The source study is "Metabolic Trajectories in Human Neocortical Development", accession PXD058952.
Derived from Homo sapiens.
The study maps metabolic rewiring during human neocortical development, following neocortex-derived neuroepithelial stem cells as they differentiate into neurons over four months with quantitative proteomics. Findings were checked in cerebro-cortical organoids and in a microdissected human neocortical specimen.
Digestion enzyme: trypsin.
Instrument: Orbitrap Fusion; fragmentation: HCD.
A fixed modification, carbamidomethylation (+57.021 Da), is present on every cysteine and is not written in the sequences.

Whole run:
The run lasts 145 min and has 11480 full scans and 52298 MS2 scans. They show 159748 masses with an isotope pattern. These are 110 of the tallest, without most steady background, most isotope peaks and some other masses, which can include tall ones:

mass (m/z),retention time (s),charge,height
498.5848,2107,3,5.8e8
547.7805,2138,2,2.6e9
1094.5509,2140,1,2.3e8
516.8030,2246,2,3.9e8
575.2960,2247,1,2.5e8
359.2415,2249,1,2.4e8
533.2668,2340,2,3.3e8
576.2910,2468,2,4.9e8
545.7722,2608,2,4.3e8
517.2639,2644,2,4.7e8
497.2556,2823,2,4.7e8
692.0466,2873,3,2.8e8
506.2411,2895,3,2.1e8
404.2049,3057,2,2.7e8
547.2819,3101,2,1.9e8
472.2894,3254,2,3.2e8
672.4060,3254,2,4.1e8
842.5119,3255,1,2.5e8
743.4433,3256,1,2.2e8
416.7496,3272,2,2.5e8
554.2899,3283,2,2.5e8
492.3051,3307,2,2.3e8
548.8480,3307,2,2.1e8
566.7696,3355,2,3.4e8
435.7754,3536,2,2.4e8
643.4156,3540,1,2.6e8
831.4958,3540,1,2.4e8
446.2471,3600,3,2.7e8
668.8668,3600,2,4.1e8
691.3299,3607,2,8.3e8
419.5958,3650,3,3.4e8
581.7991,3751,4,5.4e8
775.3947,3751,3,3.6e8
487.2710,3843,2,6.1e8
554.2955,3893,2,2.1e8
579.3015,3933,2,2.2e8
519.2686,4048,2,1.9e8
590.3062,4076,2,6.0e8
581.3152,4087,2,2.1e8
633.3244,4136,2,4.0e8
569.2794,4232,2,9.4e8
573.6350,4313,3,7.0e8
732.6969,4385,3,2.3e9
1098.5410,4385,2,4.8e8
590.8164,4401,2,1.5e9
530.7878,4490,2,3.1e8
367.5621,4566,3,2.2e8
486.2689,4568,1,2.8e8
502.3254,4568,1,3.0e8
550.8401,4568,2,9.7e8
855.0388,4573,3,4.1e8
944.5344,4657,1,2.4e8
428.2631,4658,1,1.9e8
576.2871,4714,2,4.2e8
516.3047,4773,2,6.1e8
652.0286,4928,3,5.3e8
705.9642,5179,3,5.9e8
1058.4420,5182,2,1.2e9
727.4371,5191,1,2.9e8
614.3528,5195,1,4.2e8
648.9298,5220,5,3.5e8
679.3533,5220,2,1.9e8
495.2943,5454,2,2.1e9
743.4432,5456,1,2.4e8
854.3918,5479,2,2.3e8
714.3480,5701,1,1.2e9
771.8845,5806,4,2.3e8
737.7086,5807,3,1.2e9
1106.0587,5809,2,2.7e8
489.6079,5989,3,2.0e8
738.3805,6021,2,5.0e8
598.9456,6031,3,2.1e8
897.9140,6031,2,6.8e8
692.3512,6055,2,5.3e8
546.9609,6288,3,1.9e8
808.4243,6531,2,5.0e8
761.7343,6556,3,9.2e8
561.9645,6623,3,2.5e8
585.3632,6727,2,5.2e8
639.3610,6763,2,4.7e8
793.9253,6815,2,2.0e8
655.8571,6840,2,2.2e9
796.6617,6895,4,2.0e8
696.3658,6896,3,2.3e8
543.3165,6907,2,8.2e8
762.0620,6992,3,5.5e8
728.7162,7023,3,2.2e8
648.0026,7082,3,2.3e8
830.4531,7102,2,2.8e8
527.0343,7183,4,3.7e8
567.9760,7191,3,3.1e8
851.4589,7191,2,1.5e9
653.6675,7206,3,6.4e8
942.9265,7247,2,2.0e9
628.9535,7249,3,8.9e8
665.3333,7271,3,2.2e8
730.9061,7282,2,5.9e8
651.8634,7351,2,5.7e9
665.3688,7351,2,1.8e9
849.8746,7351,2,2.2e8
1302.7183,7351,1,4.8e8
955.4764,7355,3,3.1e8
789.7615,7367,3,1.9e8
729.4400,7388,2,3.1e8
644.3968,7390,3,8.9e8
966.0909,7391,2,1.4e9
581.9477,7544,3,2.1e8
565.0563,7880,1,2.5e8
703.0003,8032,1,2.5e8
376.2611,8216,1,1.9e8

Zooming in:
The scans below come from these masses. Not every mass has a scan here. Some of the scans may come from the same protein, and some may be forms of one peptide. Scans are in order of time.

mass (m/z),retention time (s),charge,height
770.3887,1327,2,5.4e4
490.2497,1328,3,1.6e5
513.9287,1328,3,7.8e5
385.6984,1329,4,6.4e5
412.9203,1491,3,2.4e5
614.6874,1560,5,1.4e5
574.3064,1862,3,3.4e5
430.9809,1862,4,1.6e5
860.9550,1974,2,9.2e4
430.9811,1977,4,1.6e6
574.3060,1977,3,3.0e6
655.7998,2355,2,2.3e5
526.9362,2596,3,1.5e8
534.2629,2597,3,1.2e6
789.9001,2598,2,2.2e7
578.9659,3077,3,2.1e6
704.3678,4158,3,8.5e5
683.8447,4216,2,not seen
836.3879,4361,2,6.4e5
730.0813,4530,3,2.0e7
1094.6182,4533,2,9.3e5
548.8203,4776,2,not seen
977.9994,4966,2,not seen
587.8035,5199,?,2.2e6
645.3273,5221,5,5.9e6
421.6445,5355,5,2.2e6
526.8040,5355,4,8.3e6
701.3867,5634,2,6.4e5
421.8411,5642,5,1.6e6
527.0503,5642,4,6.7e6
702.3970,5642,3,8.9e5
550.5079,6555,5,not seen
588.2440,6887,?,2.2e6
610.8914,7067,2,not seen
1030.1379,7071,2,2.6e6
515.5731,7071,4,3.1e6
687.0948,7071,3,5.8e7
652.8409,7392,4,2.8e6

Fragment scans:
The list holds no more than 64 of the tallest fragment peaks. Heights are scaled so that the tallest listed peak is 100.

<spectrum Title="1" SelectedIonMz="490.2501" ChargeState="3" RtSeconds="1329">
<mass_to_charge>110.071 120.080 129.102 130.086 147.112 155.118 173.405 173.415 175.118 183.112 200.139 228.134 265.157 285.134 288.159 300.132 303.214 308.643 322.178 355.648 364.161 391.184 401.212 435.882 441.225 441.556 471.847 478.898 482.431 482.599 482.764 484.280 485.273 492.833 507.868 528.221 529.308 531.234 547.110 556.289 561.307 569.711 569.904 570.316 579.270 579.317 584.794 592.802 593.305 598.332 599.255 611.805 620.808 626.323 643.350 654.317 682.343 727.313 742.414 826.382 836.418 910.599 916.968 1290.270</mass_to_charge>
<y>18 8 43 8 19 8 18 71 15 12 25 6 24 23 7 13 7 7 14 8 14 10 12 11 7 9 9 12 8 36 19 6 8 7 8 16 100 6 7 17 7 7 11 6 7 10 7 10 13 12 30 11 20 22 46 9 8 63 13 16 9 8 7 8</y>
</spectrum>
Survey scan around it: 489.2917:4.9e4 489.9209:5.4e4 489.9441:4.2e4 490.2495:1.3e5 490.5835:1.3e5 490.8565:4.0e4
Sequence: FHNEAQVNPERK (0.99)
Explained peaks:
y1	147.112
y2	303.214
y4	529.308
y4^2+	265.157
y5	643.350
y5^2+	322.178
y6	742.414
y10^2+	592.802
y11^3+	441.225
b2	285.134
b4	528.221
b5	599.255
b5^2+	300.132
b6	727.313
b6^2+	364.161
b7	826.382
y1-H2O	129.102
y1-NH3	130.086
y5-NH3	626.323
b6-NH3^2+	355.648
int QV-CO	200.139
int QV	228.134
imm. H	110.071
imm. F	120.080
y11^3+ M+1	441.556
y10^2+ M+1	593.305

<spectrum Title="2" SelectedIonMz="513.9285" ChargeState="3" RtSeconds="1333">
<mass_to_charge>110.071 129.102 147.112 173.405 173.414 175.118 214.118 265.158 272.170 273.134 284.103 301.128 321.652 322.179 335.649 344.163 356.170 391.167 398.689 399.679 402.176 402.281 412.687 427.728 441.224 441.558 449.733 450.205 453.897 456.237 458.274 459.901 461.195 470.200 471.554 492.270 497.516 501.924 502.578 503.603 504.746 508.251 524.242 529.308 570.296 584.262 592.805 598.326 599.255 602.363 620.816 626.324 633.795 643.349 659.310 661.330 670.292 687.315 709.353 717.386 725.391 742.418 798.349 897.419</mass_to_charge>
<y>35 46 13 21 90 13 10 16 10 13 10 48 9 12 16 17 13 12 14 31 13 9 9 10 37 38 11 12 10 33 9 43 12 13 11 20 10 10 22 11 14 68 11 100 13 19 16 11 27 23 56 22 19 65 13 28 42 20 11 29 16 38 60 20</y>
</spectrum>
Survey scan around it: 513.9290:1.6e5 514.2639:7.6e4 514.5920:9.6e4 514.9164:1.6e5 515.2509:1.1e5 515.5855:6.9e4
Relative to scan 1, this peptide measures about 71.04 Da heavier. The two peak together, so the shorter may have broken off the longer in the ion source. Recurring here: that scan's y1, y4, y4^2+, y5, y5^2+, y6, y10^2+ and y11^3+. Moved by the same mass, divided by the ion's charge: that scan's b2 to 356.170 (b3 here), b4 to 599.255 (b5 here), b5 to 670.292 (b6 here), b5^2+ to 335.649 (b6^2+ here), b6 to 798.349 (b7 here).
Sequence: AFHNEAQVNPERK (0.99)
Explained peaks:
y1	147.112
y4	529.308
y4^2+	265.158
y5	643.349
y5^2+	322.179
y6	742.418
y10^2+	592.805
y11^2+	661.330
y11^3+	441.224
b3	356.170
b5	599.255
b6	670.292
b6^2+	335.649
b7	798.349
b7^2+	399.679
b8	897.419
y1-H2O	129.102
y5-NH3	626.324
y6-NH3	725.391
b7-NH3^2+	391.167
precursor-NH3^3+	508.251
int VN	214.118
imm. H	110.071
y11^3+ M+1	441.558

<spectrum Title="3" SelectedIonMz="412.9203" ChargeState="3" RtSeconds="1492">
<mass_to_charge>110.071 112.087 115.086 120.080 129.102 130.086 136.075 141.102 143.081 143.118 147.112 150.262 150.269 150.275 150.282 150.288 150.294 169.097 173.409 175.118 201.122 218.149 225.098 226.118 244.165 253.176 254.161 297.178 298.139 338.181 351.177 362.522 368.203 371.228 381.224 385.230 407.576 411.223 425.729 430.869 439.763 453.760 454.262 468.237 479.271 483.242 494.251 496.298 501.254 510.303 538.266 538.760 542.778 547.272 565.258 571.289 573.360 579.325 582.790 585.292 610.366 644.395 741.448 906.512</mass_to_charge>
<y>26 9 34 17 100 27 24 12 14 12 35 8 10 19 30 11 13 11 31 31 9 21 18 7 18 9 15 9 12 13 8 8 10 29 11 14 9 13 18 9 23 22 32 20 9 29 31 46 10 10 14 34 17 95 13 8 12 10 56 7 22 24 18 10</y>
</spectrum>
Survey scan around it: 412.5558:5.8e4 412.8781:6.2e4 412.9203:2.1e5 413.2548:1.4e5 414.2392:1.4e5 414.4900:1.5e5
Sequence: RPNKPAELIAK (0.99)
Explained peaks:
y1	147.112
y2	218.149
y5	573.360
y6	644.395
y7	741.448
y7^2+	371.228
b2	254.161
b3	368.203
b4	496.298
b5^2+	297.178
b8	906.512
b8^2+	453.760
b9^2+	510.303
y1-H2O	129.102
y1-NH3	130.086
y2-NH3	201.122
b3-NH3	351.177
b4-NH3	479.271
int PAE	298.139
int PAEL	411.223
imm. R-NH3	112.087

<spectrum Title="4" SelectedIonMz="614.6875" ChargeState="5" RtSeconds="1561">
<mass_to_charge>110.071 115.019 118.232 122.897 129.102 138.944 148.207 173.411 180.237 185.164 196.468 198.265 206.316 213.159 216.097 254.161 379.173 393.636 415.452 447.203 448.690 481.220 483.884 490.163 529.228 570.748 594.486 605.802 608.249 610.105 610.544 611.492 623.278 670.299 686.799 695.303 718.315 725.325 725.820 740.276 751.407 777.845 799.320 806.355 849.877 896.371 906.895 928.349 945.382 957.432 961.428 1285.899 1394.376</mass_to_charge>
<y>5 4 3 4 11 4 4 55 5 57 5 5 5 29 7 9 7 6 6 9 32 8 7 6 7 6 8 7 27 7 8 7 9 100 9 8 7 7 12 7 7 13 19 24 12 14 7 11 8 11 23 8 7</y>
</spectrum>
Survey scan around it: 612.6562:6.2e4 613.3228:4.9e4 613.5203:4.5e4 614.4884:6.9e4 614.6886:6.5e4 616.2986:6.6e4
Sequence: LVPRPGSGSSSGSSNSGSQPGSHPGSQSGSGER as its M+1 isotope (0.60); else something else (0.40)
Explained peaks:
y10	961.428
y10^2+	481.220
y14^2+	670.299
y14^3+	447.203
y16^2+	777.845
y17^2+	806.355
y18^2+	849.877
y19^2+	906.895
b2	213.159
y4-NH3^2+	216.097
y15-H2O^2+	725.325
y15-NH3^2+	725.820
a2	185.164
int PR	254.161
int PGSH	379.173
imm. H	110.071

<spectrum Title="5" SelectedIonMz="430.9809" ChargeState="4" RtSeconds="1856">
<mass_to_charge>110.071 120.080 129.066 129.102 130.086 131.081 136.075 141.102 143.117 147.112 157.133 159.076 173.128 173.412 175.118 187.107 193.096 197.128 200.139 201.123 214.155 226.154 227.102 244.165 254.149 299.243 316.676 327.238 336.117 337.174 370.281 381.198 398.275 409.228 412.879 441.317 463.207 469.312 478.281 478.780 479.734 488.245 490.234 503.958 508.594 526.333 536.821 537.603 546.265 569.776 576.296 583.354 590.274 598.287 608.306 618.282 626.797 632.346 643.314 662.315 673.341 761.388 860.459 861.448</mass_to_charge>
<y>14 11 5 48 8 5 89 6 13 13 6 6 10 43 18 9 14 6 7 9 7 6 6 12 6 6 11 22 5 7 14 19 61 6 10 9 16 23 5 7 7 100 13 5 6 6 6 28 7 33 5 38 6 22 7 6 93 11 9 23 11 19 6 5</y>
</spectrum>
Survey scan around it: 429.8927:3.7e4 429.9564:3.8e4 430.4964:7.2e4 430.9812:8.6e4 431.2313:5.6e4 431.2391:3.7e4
Sequence: KALAAAGYDVEK[Methyl]NNSR (0.90)
Explained peaks:
y1	175.118
y4	490.234
y5	632.346
y5^2+	316.676
y6	761.388
y6^2+	381.198
y7	860.459
y8^2+	488.245
y9^2+	569.776
y10^2+	598.287
b2	200.139
b6	526.333
b7	583.354
b9	861.448
y8-NH3^2+	479.734
int GYD	336.117
imm. Y	136.075

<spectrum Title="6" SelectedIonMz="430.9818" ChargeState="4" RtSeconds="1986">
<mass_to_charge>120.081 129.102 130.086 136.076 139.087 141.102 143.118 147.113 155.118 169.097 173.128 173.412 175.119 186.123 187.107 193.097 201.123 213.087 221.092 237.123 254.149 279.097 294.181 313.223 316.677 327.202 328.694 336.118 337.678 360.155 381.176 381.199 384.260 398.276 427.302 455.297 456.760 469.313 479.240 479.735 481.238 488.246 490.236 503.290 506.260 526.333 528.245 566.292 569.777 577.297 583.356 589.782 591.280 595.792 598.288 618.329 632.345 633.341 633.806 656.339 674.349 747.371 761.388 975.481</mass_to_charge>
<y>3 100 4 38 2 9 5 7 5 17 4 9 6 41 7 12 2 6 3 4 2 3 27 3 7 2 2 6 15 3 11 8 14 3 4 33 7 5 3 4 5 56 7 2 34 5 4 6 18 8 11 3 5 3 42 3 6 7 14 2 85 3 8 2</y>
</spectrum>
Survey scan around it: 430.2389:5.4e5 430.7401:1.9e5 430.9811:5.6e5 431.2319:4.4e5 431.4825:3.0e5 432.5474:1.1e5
The same precursor as scan 5, but 2 min later. Recurring here: that scan's y4, y5, y5^2+, y6, y6^2+, y8^2+, y9^2+ and y10^2+.
Sequence: KALAAAGYDVEK[Methyl]NNSR (0.90)
Explained peaks:
y1	175.119
y4	490.236
y5	632.345
y5^2+	316.677
y6	761.388
y6^2+	381.199
y8	975.481
y8^2+	488.246
y9^2+	569.777
y10^2+	598.288
y11^2+	633.806
b3	313.223
b4	384.260
b5	455.297
b6	526.333
b7	583.356
y8-H2O^2+	479.240
y8-NH3^2+	479.735
a5	427.302
int ALAA	327.202
int GYD	336.118
imm. Y	136.076

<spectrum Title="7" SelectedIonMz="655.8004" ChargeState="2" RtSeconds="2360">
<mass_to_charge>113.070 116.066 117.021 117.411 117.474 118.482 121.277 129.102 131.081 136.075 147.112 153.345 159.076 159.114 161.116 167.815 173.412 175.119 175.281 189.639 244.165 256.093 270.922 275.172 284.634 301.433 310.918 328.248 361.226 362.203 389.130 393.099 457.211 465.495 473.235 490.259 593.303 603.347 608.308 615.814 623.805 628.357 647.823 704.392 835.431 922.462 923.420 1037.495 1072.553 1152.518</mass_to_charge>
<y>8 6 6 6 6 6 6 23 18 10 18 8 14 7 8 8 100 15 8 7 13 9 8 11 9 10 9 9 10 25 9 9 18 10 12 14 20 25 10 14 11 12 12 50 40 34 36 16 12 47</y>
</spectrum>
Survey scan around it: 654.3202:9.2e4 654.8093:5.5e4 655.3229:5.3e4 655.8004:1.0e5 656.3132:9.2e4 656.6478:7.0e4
Sequence: GTDDSMTLQSQK (0.99)
Explained peaks:
y1	147.112
y2	275.172
y3	362.203
y4	490.259
y5	603.347
y6	704.392
y7	835.431
y8	922.462
y9	1037.495
y10	1152.518
b2	159.076
b4	389.130
y1-H2O	129.102
y4-NH3	473.235
b3-H2O	256.093
a2	131.081

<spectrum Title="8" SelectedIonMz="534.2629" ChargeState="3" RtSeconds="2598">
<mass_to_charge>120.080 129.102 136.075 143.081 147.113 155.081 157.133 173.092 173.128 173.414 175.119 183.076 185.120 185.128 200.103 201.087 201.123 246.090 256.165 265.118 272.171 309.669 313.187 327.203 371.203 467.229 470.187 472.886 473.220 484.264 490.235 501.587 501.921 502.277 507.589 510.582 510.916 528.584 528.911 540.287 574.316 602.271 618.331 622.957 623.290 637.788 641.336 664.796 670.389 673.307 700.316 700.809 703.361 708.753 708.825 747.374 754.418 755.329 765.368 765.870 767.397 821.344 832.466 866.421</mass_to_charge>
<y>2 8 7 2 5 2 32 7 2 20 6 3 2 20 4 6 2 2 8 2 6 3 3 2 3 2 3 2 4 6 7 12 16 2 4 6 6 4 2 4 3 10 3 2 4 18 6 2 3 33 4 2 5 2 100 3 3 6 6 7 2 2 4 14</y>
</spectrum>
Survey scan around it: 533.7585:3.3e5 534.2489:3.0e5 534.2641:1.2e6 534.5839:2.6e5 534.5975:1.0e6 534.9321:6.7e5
Sequence: ALAAAGYDVEKNNSR and a sodium ion in place of a proton (+21.982 Da), position not fixed by the fragments (0.90)
Explained peaks:
y1	175.119
y4	490.235
y5^2+	309.669
y6	747.374
y10^2+	602.271
y11^2+	637.788
y12^2+	673.307
y13^2+	708.825
y13^3+	472.886
y14^2+	765.368
y14^3+	510.582
b2	185.128
b3	256.165
b4	327.203
b8	755.329
y12-NH3^2+	664.796
y13-NH3^2+	700.316
a2	157.133
precursor-NH3^3+	528.584
int AA	143.081
int AAG	200.103
imm. Y	136.075
y14^3+ M+1	510.916
y14^2+ M+1	765.870

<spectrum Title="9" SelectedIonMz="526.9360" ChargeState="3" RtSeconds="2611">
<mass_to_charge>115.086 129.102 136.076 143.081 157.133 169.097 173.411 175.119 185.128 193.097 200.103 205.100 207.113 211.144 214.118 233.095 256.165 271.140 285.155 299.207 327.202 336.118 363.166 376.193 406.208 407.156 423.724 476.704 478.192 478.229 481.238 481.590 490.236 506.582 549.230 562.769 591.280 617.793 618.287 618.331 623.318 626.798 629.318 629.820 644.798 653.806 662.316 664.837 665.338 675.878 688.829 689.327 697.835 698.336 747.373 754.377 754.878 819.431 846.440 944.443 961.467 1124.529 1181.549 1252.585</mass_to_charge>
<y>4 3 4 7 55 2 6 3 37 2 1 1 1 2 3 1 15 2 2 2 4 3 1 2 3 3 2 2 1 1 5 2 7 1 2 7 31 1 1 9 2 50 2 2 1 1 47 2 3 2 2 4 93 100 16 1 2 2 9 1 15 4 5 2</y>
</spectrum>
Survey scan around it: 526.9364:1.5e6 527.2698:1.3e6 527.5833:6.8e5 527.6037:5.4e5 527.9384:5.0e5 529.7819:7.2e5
Against scan 8, the neutral mass is about 21.98 Da lighter. Shared peaks include that scan's b2, b3, b4, y1, y4 and y6. Shifted by that mass, divided by the ion's charge: that scan's y10^2+ to 591.280, y11^2+ to 626.798, y12^2+ to 662.316, y13^2+ to 697.835, y14^2+ to 754.377.
Sequence: ALAAAGYDVEKNNSR (0.99)
Explained peaks:
y1	175.119
y3	376.193
y4	490.236
y6	747.373
y7	846.440
y7^2+	423.724
y8^2+	481.238
y9	1124.529
y9^2+	562.769
y10	1181.549
y10^2+	591.280
y11	1252.585
y11^2+	626.798
y12^2+	662.316
y13^2+	697.835
y14^2+	754.377
b2	185.128
b3	256.165
b4	327.202
b10	961.467
y8-NH3	944.443
y11-H2O^2+	617.793
y11-NH3^2+	618.287
y12-NH3^2+	653.806
y13-H2O^2+	688.829
y13-NH3^2+	689.327
a2	157.133
a4	299.207
int AA-CO	115.086
int AA	143.081
int AAG	200.103
int AAA	214.118
int AAAG	271.140
int GYD	336.118
int AAGY	363.166
int AGYD	407.156
imm. Y	136.076
y13^2+ M+1	698.336
y14^2+ M+1	754.878

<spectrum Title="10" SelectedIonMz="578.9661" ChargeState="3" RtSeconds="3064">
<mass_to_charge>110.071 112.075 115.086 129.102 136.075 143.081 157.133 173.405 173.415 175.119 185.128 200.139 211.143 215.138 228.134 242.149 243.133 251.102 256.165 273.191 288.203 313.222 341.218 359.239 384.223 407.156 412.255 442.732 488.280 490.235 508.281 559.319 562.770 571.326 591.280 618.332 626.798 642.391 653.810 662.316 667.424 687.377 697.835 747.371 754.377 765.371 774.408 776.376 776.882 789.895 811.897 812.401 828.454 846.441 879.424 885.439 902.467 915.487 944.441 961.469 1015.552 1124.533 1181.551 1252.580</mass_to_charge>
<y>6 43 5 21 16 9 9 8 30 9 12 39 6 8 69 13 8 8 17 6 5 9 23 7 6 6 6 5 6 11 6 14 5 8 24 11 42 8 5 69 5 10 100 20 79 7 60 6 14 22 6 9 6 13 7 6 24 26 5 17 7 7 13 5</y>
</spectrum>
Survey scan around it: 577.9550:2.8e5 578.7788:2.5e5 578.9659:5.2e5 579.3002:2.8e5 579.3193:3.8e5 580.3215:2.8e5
Against scan 9, this peptide measures about 156.09 Da heavier. Shared peaks include scan 9's y9^2+, y10, y10^2+, y11, y11^2+, y12^2+, y13^2+ and y14^2+. Shifted by that mass: that scan's b2 to 341.218 (b3 here), b3 to 412.255 (b4 here).
Sequence: K[Formyl]ALAAAGYDVEKNNSR (0.90)
Explained peaks:
y1	175.119
y4	490.235
y5	618.332
y6	747.371
y7	846.441
y8	961.469
y9	1124.533
y9^2+	562.770
y10	1181.551
y10^2+	591.280
y11	1252.580
y11^2+	626.798
y12^2+	662.316
y13^2+	697.835
y14^2+	754.377
y15^2+	789.895
b2	228.134
b3	341.218
b4	412.255
b5^2+	242.149
b8	774.408
y8-NH3	944.441
a1	129.102
a2	200.139
a3	313.222
int AA-CO	115.086
int AA	143.081
int AL-CO	157.133
int AL	185.128
int ALA	256.165
int AGYD	407.156
imm. Y	136.075

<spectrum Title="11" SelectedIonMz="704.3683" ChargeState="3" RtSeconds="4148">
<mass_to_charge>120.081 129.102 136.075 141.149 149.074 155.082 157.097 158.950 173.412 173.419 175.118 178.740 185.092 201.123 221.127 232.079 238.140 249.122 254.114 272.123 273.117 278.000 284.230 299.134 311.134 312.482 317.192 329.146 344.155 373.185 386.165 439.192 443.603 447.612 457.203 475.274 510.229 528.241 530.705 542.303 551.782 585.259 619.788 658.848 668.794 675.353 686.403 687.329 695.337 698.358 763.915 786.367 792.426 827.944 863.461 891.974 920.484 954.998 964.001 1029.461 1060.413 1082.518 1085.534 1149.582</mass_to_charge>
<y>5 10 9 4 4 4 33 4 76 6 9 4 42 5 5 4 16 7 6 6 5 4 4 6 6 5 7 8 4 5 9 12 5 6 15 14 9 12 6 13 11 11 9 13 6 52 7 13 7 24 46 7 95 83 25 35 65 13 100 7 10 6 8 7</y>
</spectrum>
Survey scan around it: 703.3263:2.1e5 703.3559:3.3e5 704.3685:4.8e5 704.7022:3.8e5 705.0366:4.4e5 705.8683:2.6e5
Sequence: SPSGGAAGPLLTPSQSLDGSRR (0.99)
Explained peaks:
y1	175.118
y4	475.274
y4^2+	238.140
y10^2+	551.782
y12^2+	658.848
y14^2+	763.915
y15^2+	792.426
y16^2+	827.944
y17^2+	863.461
y18^2+	891.974
y19^2+	920.484
y20^2+	964.001
y21^3+	675.353
b2	185.092
b3	272.123
b4	329.146
b5	386.165
b6	457.203
b7	528.241
b8	585.259
y10-NH3	1085.534
y20-H2O^2+	954.998
b3-H2O	254.114
b4-H2O	311.134
b6-H2O	439.192
b7-H2O	510.229
a2	157.097
precursor-H2O^3+	698.358
int GP	155.082
int SL	201.123
int SGGA	273.117
int PSGG	299.134

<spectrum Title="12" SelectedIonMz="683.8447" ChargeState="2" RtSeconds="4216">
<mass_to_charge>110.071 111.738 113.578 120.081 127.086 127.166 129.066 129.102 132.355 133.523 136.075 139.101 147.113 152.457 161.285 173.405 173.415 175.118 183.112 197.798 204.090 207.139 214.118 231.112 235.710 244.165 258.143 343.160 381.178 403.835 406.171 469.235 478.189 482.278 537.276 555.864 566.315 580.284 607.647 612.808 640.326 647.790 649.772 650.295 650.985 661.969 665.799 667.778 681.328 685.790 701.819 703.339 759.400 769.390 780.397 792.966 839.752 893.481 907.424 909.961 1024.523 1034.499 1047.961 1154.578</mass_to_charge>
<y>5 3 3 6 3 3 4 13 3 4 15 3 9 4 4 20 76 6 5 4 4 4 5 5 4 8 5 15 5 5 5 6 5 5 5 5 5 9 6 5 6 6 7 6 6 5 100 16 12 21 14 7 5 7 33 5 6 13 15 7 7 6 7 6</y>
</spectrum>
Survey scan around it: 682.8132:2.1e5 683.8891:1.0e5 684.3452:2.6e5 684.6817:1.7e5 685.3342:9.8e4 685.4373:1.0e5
Sequence: VNEMIVTGQYGR (0.99)
Explained peaks:
y1	175.118
y5	580.284
y6	681.328
y7	780.397
y8	893.481
y9	1024.523
b2	214.118
b3	343.160
b7-H2O	769.390
imm. Y	136.075

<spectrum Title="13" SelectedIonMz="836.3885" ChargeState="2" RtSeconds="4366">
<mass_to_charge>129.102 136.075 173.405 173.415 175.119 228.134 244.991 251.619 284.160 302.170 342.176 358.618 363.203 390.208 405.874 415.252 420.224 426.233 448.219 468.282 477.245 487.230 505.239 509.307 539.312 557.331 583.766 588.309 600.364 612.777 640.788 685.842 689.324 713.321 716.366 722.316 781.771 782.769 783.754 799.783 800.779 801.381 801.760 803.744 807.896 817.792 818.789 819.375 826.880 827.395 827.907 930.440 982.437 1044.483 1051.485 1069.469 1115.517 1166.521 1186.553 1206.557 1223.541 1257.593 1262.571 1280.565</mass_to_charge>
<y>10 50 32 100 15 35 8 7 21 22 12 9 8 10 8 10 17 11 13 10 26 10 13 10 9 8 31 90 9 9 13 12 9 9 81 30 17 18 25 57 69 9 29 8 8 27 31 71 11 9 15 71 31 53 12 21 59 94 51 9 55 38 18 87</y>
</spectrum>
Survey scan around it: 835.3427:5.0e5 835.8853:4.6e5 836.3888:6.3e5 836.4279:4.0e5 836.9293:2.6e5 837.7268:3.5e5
Sequence: unidentified

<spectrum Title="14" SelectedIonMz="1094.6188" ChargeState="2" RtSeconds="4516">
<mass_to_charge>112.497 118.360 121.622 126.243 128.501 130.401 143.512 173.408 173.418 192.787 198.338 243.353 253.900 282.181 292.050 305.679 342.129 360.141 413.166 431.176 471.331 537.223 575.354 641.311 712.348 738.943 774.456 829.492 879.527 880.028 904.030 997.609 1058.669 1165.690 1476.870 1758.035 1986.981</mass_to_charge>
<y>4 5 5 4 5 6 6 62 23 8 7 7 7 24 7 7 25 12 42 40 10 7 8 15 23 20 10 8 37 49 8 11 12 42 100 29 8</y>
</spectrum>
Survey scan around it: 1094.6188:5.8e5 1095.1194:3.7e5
Sequence: [Acetyl]-SETAPLAPTIPAPAEKTPVKK (0.90)
Explained peaks:
y4	471.331
y9	997.609
y11	1165.690
y14	1476.870
y14^2+	738.943
y15^2+	774.456
y17	1758.035
y17^2+	879.527
b3	360.141
b4	431.176
b6	641.311
b7	712.348
b3-H2O	342.129
b4-H2O	413.166
int APL	282.181
y17^2+ M+1	880.028

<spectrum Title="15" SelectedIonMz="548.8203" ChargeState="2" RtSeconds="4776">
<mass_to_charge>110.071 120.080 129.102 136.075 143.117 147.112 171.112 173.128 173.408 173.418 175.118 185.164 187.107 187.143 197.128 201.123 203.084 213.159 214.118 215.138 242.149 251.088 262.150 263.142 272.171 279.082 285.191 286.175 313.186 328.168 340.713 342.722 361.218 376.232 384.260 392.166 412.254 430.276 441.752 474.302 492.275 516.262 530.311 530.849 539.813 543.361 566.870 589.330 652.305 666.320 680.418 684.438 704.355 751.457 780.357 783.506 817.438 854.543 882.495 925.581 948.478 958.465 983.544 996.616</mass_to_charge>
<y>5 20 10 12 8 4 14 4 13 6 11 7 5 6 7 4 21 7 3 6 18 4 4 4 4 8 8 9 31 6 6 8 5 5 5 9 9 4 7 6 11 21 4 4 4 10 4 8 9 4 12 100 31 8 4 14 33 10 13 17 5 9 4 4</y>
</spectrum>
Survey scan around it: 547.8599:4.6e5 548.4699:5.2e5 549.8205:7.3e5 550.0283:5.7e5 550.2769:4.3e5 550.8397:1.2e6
Sequence: ITMAHLLAAR (0.99)
Explained peaks:
y1	175.118
y4	430.276
y5	543.361
y6	680.418
y6^2+	340.713
y7	751.457
y7^2+	376.232
y8	882.495
y8^2+	441.752
y9	983.544
y9^2+	492.275
b2	215.138
b2-H2O	197.128
b3-H2O	328.168
a2	187.143
precursor-H2O^2+	539.813
imm. H	110.071

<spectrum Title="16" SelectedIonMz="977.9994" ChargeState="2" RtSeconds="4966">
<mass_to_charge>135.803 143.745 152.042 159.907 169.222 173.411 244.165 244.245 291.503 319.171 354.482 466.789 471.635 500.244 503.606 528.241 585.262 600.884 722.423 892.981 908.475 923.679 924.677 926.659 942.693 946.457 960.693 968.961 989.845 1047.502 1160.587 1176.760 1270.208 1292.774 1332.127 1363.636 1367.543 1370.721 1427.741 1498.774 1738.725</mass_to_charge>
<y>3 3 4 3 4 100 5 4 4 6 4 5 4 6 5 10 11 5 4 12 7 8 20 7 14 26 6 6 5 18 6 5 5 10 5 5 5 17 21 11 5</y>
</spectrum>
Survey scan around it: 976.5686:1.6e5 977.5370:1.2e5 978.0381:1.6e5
Relative to scan 11, the neutral mass is about 156.10 Da lighter. The peaks in common include that scan's b7 and b8. Shifted by that mass: scan 11's y4 to 319.171 (y3 here).
Sequence: SPSGGAAGPLLTPSQSLDGSR (0.90)
Explained peaks:
y3	319.171
y9	946.457
y10	1047.502
y11	1160.587
y13	1370.721
y14	1427.741
y15	1498.774
b7	528.241
b8	585.262
b11	908.475
a7	500.244

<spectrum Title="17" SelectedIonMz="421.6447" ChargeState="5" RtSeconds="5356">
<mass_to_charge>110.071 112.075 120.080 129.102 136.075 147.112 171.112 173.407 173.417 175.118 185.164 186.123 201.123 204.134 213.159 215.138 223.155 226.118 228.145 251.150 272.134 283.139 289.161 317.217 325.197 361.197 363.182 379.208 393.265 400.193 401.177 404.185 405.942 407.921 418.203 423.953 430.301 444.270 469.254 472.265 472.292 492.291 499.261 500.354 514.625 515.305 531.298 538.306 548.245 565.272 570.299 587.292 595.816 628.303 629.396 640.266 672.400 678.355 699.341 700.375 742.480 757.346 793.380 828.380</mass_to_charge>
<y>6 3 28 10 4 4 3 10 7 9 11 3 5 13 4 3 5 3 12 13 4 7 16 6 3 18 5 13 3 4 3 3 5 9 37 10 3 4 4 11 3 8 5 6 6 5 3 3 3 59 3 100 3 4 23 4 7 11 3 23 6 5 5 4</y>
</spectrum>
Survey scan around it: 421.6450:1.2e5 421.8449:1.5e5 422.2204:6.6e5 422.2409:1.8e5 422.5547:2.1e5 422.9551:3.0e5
Sequence: HLQLAIRNDEELNKLLGK (0.99)
Explained peaks:
y1	147.112
y2	204.134
y3	317.217
y4	430.301
y7^2+	393.265
y13^3+	514.625
y14^3+	538.306
b2	251.150
b3	379.208
b4	492.291
b9^2+	531.298
b10^2+	595.816
y1-H2O	129.102
y2-H2O	186.123
b3-H2O	361.197
a2	223.155
imm. H	110.071
Probably mixed in: RAPFDLFENR, charge 3, m/z 422.22; its peaks: y1 175.118, b2 228.145, y2 289.161, b3 325.197, y3 418.203, b4 472.265, y4 565.272, b5 587.292, y5 678.355, b6 700.375, y6 793.380

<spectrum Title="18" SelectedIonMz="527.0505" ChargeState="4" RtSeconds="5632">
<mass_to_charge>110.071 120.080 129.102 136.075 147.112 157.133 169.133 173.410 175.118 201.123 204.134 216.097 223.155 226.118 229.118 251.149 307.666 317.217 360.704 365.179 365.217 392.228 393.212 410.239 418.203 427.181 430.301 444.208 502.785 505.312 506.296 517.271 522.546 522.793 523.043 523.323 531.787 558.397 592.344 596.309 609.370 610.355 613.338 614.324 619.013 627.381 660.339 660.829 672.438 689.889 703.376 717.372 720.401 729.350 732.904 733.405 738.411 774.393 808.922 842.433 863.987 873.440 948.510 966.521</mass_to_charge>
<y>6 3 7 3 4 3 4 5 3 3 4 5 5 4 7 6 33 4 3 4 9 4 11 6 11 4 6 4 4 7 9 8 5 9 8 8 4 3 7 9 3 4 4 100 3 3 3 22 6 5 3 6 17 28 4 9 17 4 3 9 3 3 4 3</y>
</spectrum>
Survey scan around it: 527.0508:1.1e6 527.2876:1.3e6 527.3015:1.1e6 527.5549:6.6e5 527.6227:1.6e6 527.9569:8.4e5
Relative to scan 17, this peptide measures about 0.99 Da heavier. The peaks in common include that scan's b2, y1, y2, y3 and y4. Shifted by that mass, divided by the ion's charge: scan 17's b9^2+ to 531.787, b10^2+ to 596.309.
Sequence: HLQLAIRN[Deamidated]DEELNKLLGK (0.85); else something else (0.15)
Explained peaks:
y1	147.112
y2	204.134
y3	317.217
y4	430.301
y5	558.397
y6	672.438
y15^2+	863.987
y16^3+	619.013
b2	251.149
b9^2+	531.787
b10^2+	596.309
b11^2+	660.829
b12^2+	717.372
b13^2+	774.393
y1-H2O	129.102
a2	223.155
precursor-H2O^4+	522.546
precursor-NH3^4+	522.793
imm. H	110.071
precursor-NH3^4+ M+1	523.043

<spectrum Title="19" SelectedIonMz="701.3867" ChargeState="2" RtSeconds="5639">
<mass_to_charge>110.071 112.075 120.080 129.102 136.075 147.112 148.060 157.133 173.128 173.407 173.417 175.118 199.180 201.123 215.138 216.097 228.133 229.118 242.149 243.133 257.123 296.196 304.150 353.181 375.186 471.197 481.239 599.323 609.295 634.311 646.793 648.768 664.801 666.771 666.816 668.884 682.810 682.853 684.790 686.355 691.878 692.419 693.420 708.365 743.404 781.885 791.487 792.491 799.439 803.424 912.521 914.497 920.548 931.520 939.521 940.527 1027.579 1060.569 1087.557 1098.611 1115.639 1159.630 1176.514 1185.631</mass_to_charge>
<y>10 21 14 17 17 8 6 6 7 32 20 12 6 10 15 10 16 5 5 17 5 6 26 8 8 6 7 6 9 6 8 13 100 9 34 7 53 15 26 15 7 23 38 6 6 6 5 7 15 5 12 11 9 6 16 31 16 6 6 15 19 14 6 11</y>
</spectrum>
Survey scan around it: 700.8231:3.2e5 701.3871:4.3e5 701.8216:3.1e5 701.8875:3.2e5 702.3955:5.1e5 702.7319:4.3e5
Sequence: IEVEKPFAIAK[Formyl]E (0.90)
Explained peaks:
y1	148.060
y2	304.150
y3	375.186
y7	803.424
y8	931.520
y9	1060.569
y10	1159.630
b2	243.133
b8	914.497
b9	1027.579
b10	1098.611
a2	215.138
imm. F	120.080

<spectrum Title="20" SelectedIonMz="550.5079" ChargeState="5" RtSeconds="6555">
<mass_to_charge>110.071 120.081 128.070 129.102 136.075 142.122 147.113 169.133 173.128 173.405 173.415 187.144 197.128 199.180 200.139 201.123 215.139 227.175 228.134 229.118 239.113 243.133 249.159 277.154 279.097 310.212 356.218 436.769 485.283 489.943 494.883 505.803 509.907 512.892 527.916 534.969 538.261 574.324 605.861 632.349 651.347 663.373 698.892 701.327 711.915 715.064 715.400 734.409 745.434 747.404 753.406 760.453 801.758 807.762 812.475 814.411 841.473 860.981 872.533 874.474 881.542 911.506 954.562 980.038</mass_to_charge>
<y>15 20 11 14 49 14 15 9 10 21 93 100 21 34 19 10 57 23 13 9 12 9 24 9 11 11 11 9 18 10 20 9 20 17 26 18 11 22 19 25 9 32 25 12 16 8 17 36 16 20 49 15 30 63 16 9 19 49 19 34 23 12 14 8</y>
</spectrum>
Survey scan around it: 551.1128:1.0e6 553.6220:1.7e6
Sequence: LTLYDIAHTPGVAADLSHIETK[Methyl]AAVK (0.70); else LTLYDIAHTPGVAADLSHIE[Methyl]TKAAVK (0.10); else something else (0.20)
Explained peaks for the first candidate:
y1	147.113
y7	760.453
y9^2+	505.803
y11^2+	605.861
y12^2+	663.373
y13^2+	698.892
y14^2+	734.409
y14^3+	489.943
y17^2+	860.981
y17^3+	574.324
y18^2+	911.506
y19^2+	980.038
y21^3+	715.064
y22^3+	753.406
y23^3+	807.762
b2	215.139
y1-H2O	129.102
b2-H2O	197.128
b3-H2O	310.212
a2	187.144
int LS-CO	173.128
int LS	201.123
int GVA	228.134
int DI	229.118
int HT	239.113
int IE	243.133
int LY-CO	249.159
int LY	277.154
int YD	279.097
imm. H	110.071
imm. Y	136.075
y21^3+ M+1	715.400

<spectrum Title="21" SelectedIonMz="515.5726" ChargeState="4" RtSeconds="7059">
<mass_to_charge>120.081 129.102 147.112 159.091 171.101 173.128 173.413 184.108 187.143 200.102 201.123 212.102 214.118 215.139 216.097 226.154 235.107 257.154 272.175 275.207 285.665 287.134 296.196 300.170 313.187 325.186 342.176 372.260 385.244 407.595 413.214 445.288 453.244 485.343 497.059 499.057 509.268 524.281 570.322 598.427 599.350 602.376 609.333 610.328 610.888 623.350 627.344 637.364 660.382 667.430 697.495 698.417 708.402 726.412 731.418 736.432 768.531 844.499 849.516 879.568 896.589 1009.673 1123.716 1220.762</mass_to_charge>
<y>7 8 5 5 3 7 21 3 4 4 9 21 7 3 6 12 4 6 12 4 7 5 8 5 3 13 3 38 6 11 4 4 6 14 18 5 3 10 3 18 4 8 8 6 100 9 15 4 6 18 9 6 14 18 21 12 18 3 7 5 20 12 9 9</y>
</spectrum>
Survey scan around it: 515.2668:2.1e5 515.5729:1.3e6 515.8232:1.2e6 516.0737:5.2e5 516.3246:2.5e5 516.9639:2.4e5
Sequence: VTIAQGGVLPNIQAVLLPKK (0.99)
Explained peaks:
y1	147.112
y2	275.207
y3	372.260
y4	485.343
y5	598.427
y6	697.495
y7	768.531
y8	896.589
y9	1009.673
y10	1123.716
y11	1220.762
y11^2+	610.888
y11^3+	407.595
y12^2+	667.430
y12^3+	445.288
b2	201.123
b4	385.244
b6	570.322
b7	627.344
b8	726.412
y1-H2O	129.102
y8-NH3	879.568
y11-NH3^2+	602.376
b3-H2O	296.196
b7-H2O	609.333
b8-H2O	708.402
a2	173.128
a7	599.350
a8	698.417
int PN-CO	184.108
int TI-CO	187.143
int AQ	200.102
int PN	212.102
int GGV	214.118
int TI	215.139
int PK	226.154
int IAQ	313.187
int LPN	325.186
int QGGV	342.176
int PNIQ	453.244
int PNIQA	524.281
int PNIQAV	623.350

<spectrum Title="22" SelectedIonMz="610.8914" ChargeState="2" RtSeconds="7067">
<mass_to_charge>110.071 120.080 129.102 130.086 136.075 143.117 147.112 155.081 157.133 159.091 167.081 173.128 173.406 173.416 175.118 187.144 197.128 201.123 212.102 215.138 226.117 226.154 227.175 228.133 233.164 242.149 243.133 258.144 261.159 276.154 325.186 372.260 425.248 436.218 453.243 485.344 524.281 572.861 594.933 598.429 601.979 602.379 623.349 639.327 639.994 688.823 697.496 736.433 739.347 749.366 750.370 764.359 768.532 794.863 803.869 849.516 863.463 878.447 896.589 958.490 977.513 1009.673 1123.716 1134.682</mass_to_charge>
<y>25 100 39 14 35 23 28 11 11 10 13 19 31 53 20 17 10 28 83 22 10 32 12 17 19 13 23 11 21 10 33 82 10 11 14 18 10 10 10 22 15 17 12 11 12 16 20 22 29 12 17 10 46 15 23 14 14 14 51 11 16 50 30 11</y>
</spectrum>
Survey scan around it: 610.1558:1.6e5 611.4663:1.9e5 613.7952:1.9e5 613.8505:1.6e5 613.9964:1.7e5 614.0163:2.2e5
Against scan 21, this peptide measures about 838.49 Da lighter. Shared peaks include that scan's y3, y4, y5, y6, y7, y8, y9 and y10.
Sequence: PNIQAVLLPKK (0.99)
Explained peaks:
y1	147.112
y3	372.260
y4	485.344
y5	598.429
y6	697.496
y7	768.532
y8	896.589
y9	1009.673
y10	1123.716
b2	212.102
b3	325.186
b4	453.243
b5	524.281
b6	623.349
b7	736.433
b8	849.516
y1-H2O	129.102
y1-NH3	130.086
b4-NH3	436.218
a4	425.248
precursor-NH3^2+	602.379

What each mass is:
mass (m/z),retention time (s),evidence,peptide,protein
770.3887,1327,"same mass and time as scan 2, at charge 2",AFHNEAQVNPERK,TCP1
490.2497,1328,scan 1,FHNEAQVNPERK,TCP1
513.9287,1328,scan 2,AFHNEAQVNPERK,TCP1
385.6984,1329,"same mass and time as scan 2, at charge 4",AFHNEAQVNPERK,TCP1
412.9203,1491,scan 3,RPNKPAELIAK,CUL4B (or a close relative)
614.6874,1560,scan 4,LVPRPGSGSSSGSSNSGSQPGSHPGSQSGSGER as its M+1 isotope (uncertain),"MAP4K4, if the peptide is right"
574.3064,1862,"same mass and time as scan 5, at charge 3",KALAAAGYDVEK[Methyl]NNSR,H1-3 (or a close relative)
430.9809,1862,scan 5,KALAAAGYDVEK[Methyl]NNSR,H1-3 (or a close relative)
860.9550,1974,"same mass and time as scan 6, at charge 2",KALAAAGYDVEK[Methyl]NNSR,H1-3 (or a close relative)
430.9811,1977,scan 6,KALAAAGYDVEK[Methyl]NNSR,H1-3 (or a close relative)
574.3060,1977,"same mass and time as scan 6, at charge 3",KALAAAGYDVEK[Methyl]NNSR,H1-3 (or a close relative)
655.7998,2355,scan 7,GTDDSMTLQSQK,SAP18
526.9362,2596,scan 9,ALAAAGYDVEKNNSR,H1-3 (or a close relative)
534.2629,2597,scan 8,"ALAAAGYDVEKNNSR, carrying a sodium ion in place of a proton (+21.982 Da) at an undetermined site",H1-3 (or a close relative)
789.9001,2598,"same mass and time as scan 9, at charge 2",ALAAAGYDVEKNNSR,H1-3 (or a close relative)
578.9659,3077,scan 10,K[Formyl]ALAAAGYDVEKNNSR,H1-3 (or a close relative)
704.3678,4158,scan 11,SPSGGAAGPLLTPSQSLDGSRR,KCTD12
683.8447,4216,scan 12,VNEMIVTGQYGR,MRPL21
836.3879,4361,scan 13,no label,-
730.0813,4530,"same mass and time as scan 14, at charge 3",[Acetyl]-SETAPLAPTIPAPAEKTPVKK,H1-3
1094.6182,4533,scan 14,[Acetyl]-SETAPLAPTIPAPAEKTPVKK,H1-3
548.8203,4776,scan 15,ITMAHLLAAR,FAM98B
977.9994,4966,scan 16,SPSGGAAGPLLTPSQSLDGSR,KCTD12
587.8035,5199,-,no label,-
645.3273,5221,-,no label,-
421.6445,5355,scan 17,HLQLAIRNDEELNKLLGK,H2AC7 (or a close relative)
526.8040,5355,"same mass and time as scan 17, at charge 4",HLQLAIRNDEELNKLLGK,H2AC7 (or a close relative)
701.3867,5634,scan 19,IEVEKPFAIAK[Formyl]E,PPIB
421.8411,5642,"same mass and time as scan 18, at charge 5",HLQLAIRN[Deamidated]DEELNKLLGK,H2AC7 (or a close relative)
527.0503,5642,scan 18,HLQLAIRN[Deamidated]DEELNKLLGK,H2AC7 (or a close relative)
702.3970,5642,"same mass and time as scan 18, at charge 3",HLQLAIRN[Deamidated]DEELNKLLGK,H2AC7 (or a close relative)
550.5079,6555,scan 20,LTLYDIAHTPGVAADLSHIETK[Methyl]AAVK (site uncertain),MDH2
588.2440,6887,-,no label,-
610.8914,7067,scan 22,PNIQAVLLPKK,H2AC7 (or a close relative)
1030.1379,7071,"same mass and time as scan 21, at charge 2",VTIAQGGVLPNIQAVLLPKK,H2AC7 (or a close relative)
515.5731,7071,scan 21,VTIAQGGVLPNIQAVLLPKK,H2AC7 (or a close relative)
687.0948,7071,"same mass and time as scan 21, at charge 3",VTIAQGGVLPNIQAVLLPKK,H2AC7 (or a close relative)
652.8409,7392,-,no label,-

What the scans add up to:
- Scans 1 and 2: 2 peptides of T-complex protein 1 subunit alpha (TCP1, P17987). These scans cover residues 469-481 of its 556 residues.
- Scans 5, 6, 8, 9, 10 and 14: 3 peptides of Histone H1.3 (H1-3, P16402). These scans cover residues 2-22 and 65-80 of its 221 residues. 2 of the peptides could also come from a close relative.
- Scans 11 and 16: 2 peptides of BTB/POZ domain-containing protein KCTD12 (KCTD12, Q96CX2). These scans cover residues 185-206 of its 325 residues.
- Scans 17, 18, 21 and 22: 3 peptides of Histone H2A type 1-D (H2AC7, P20671). These scans cover residues 83-120 of its 130 residues. Each could also come from a close relative.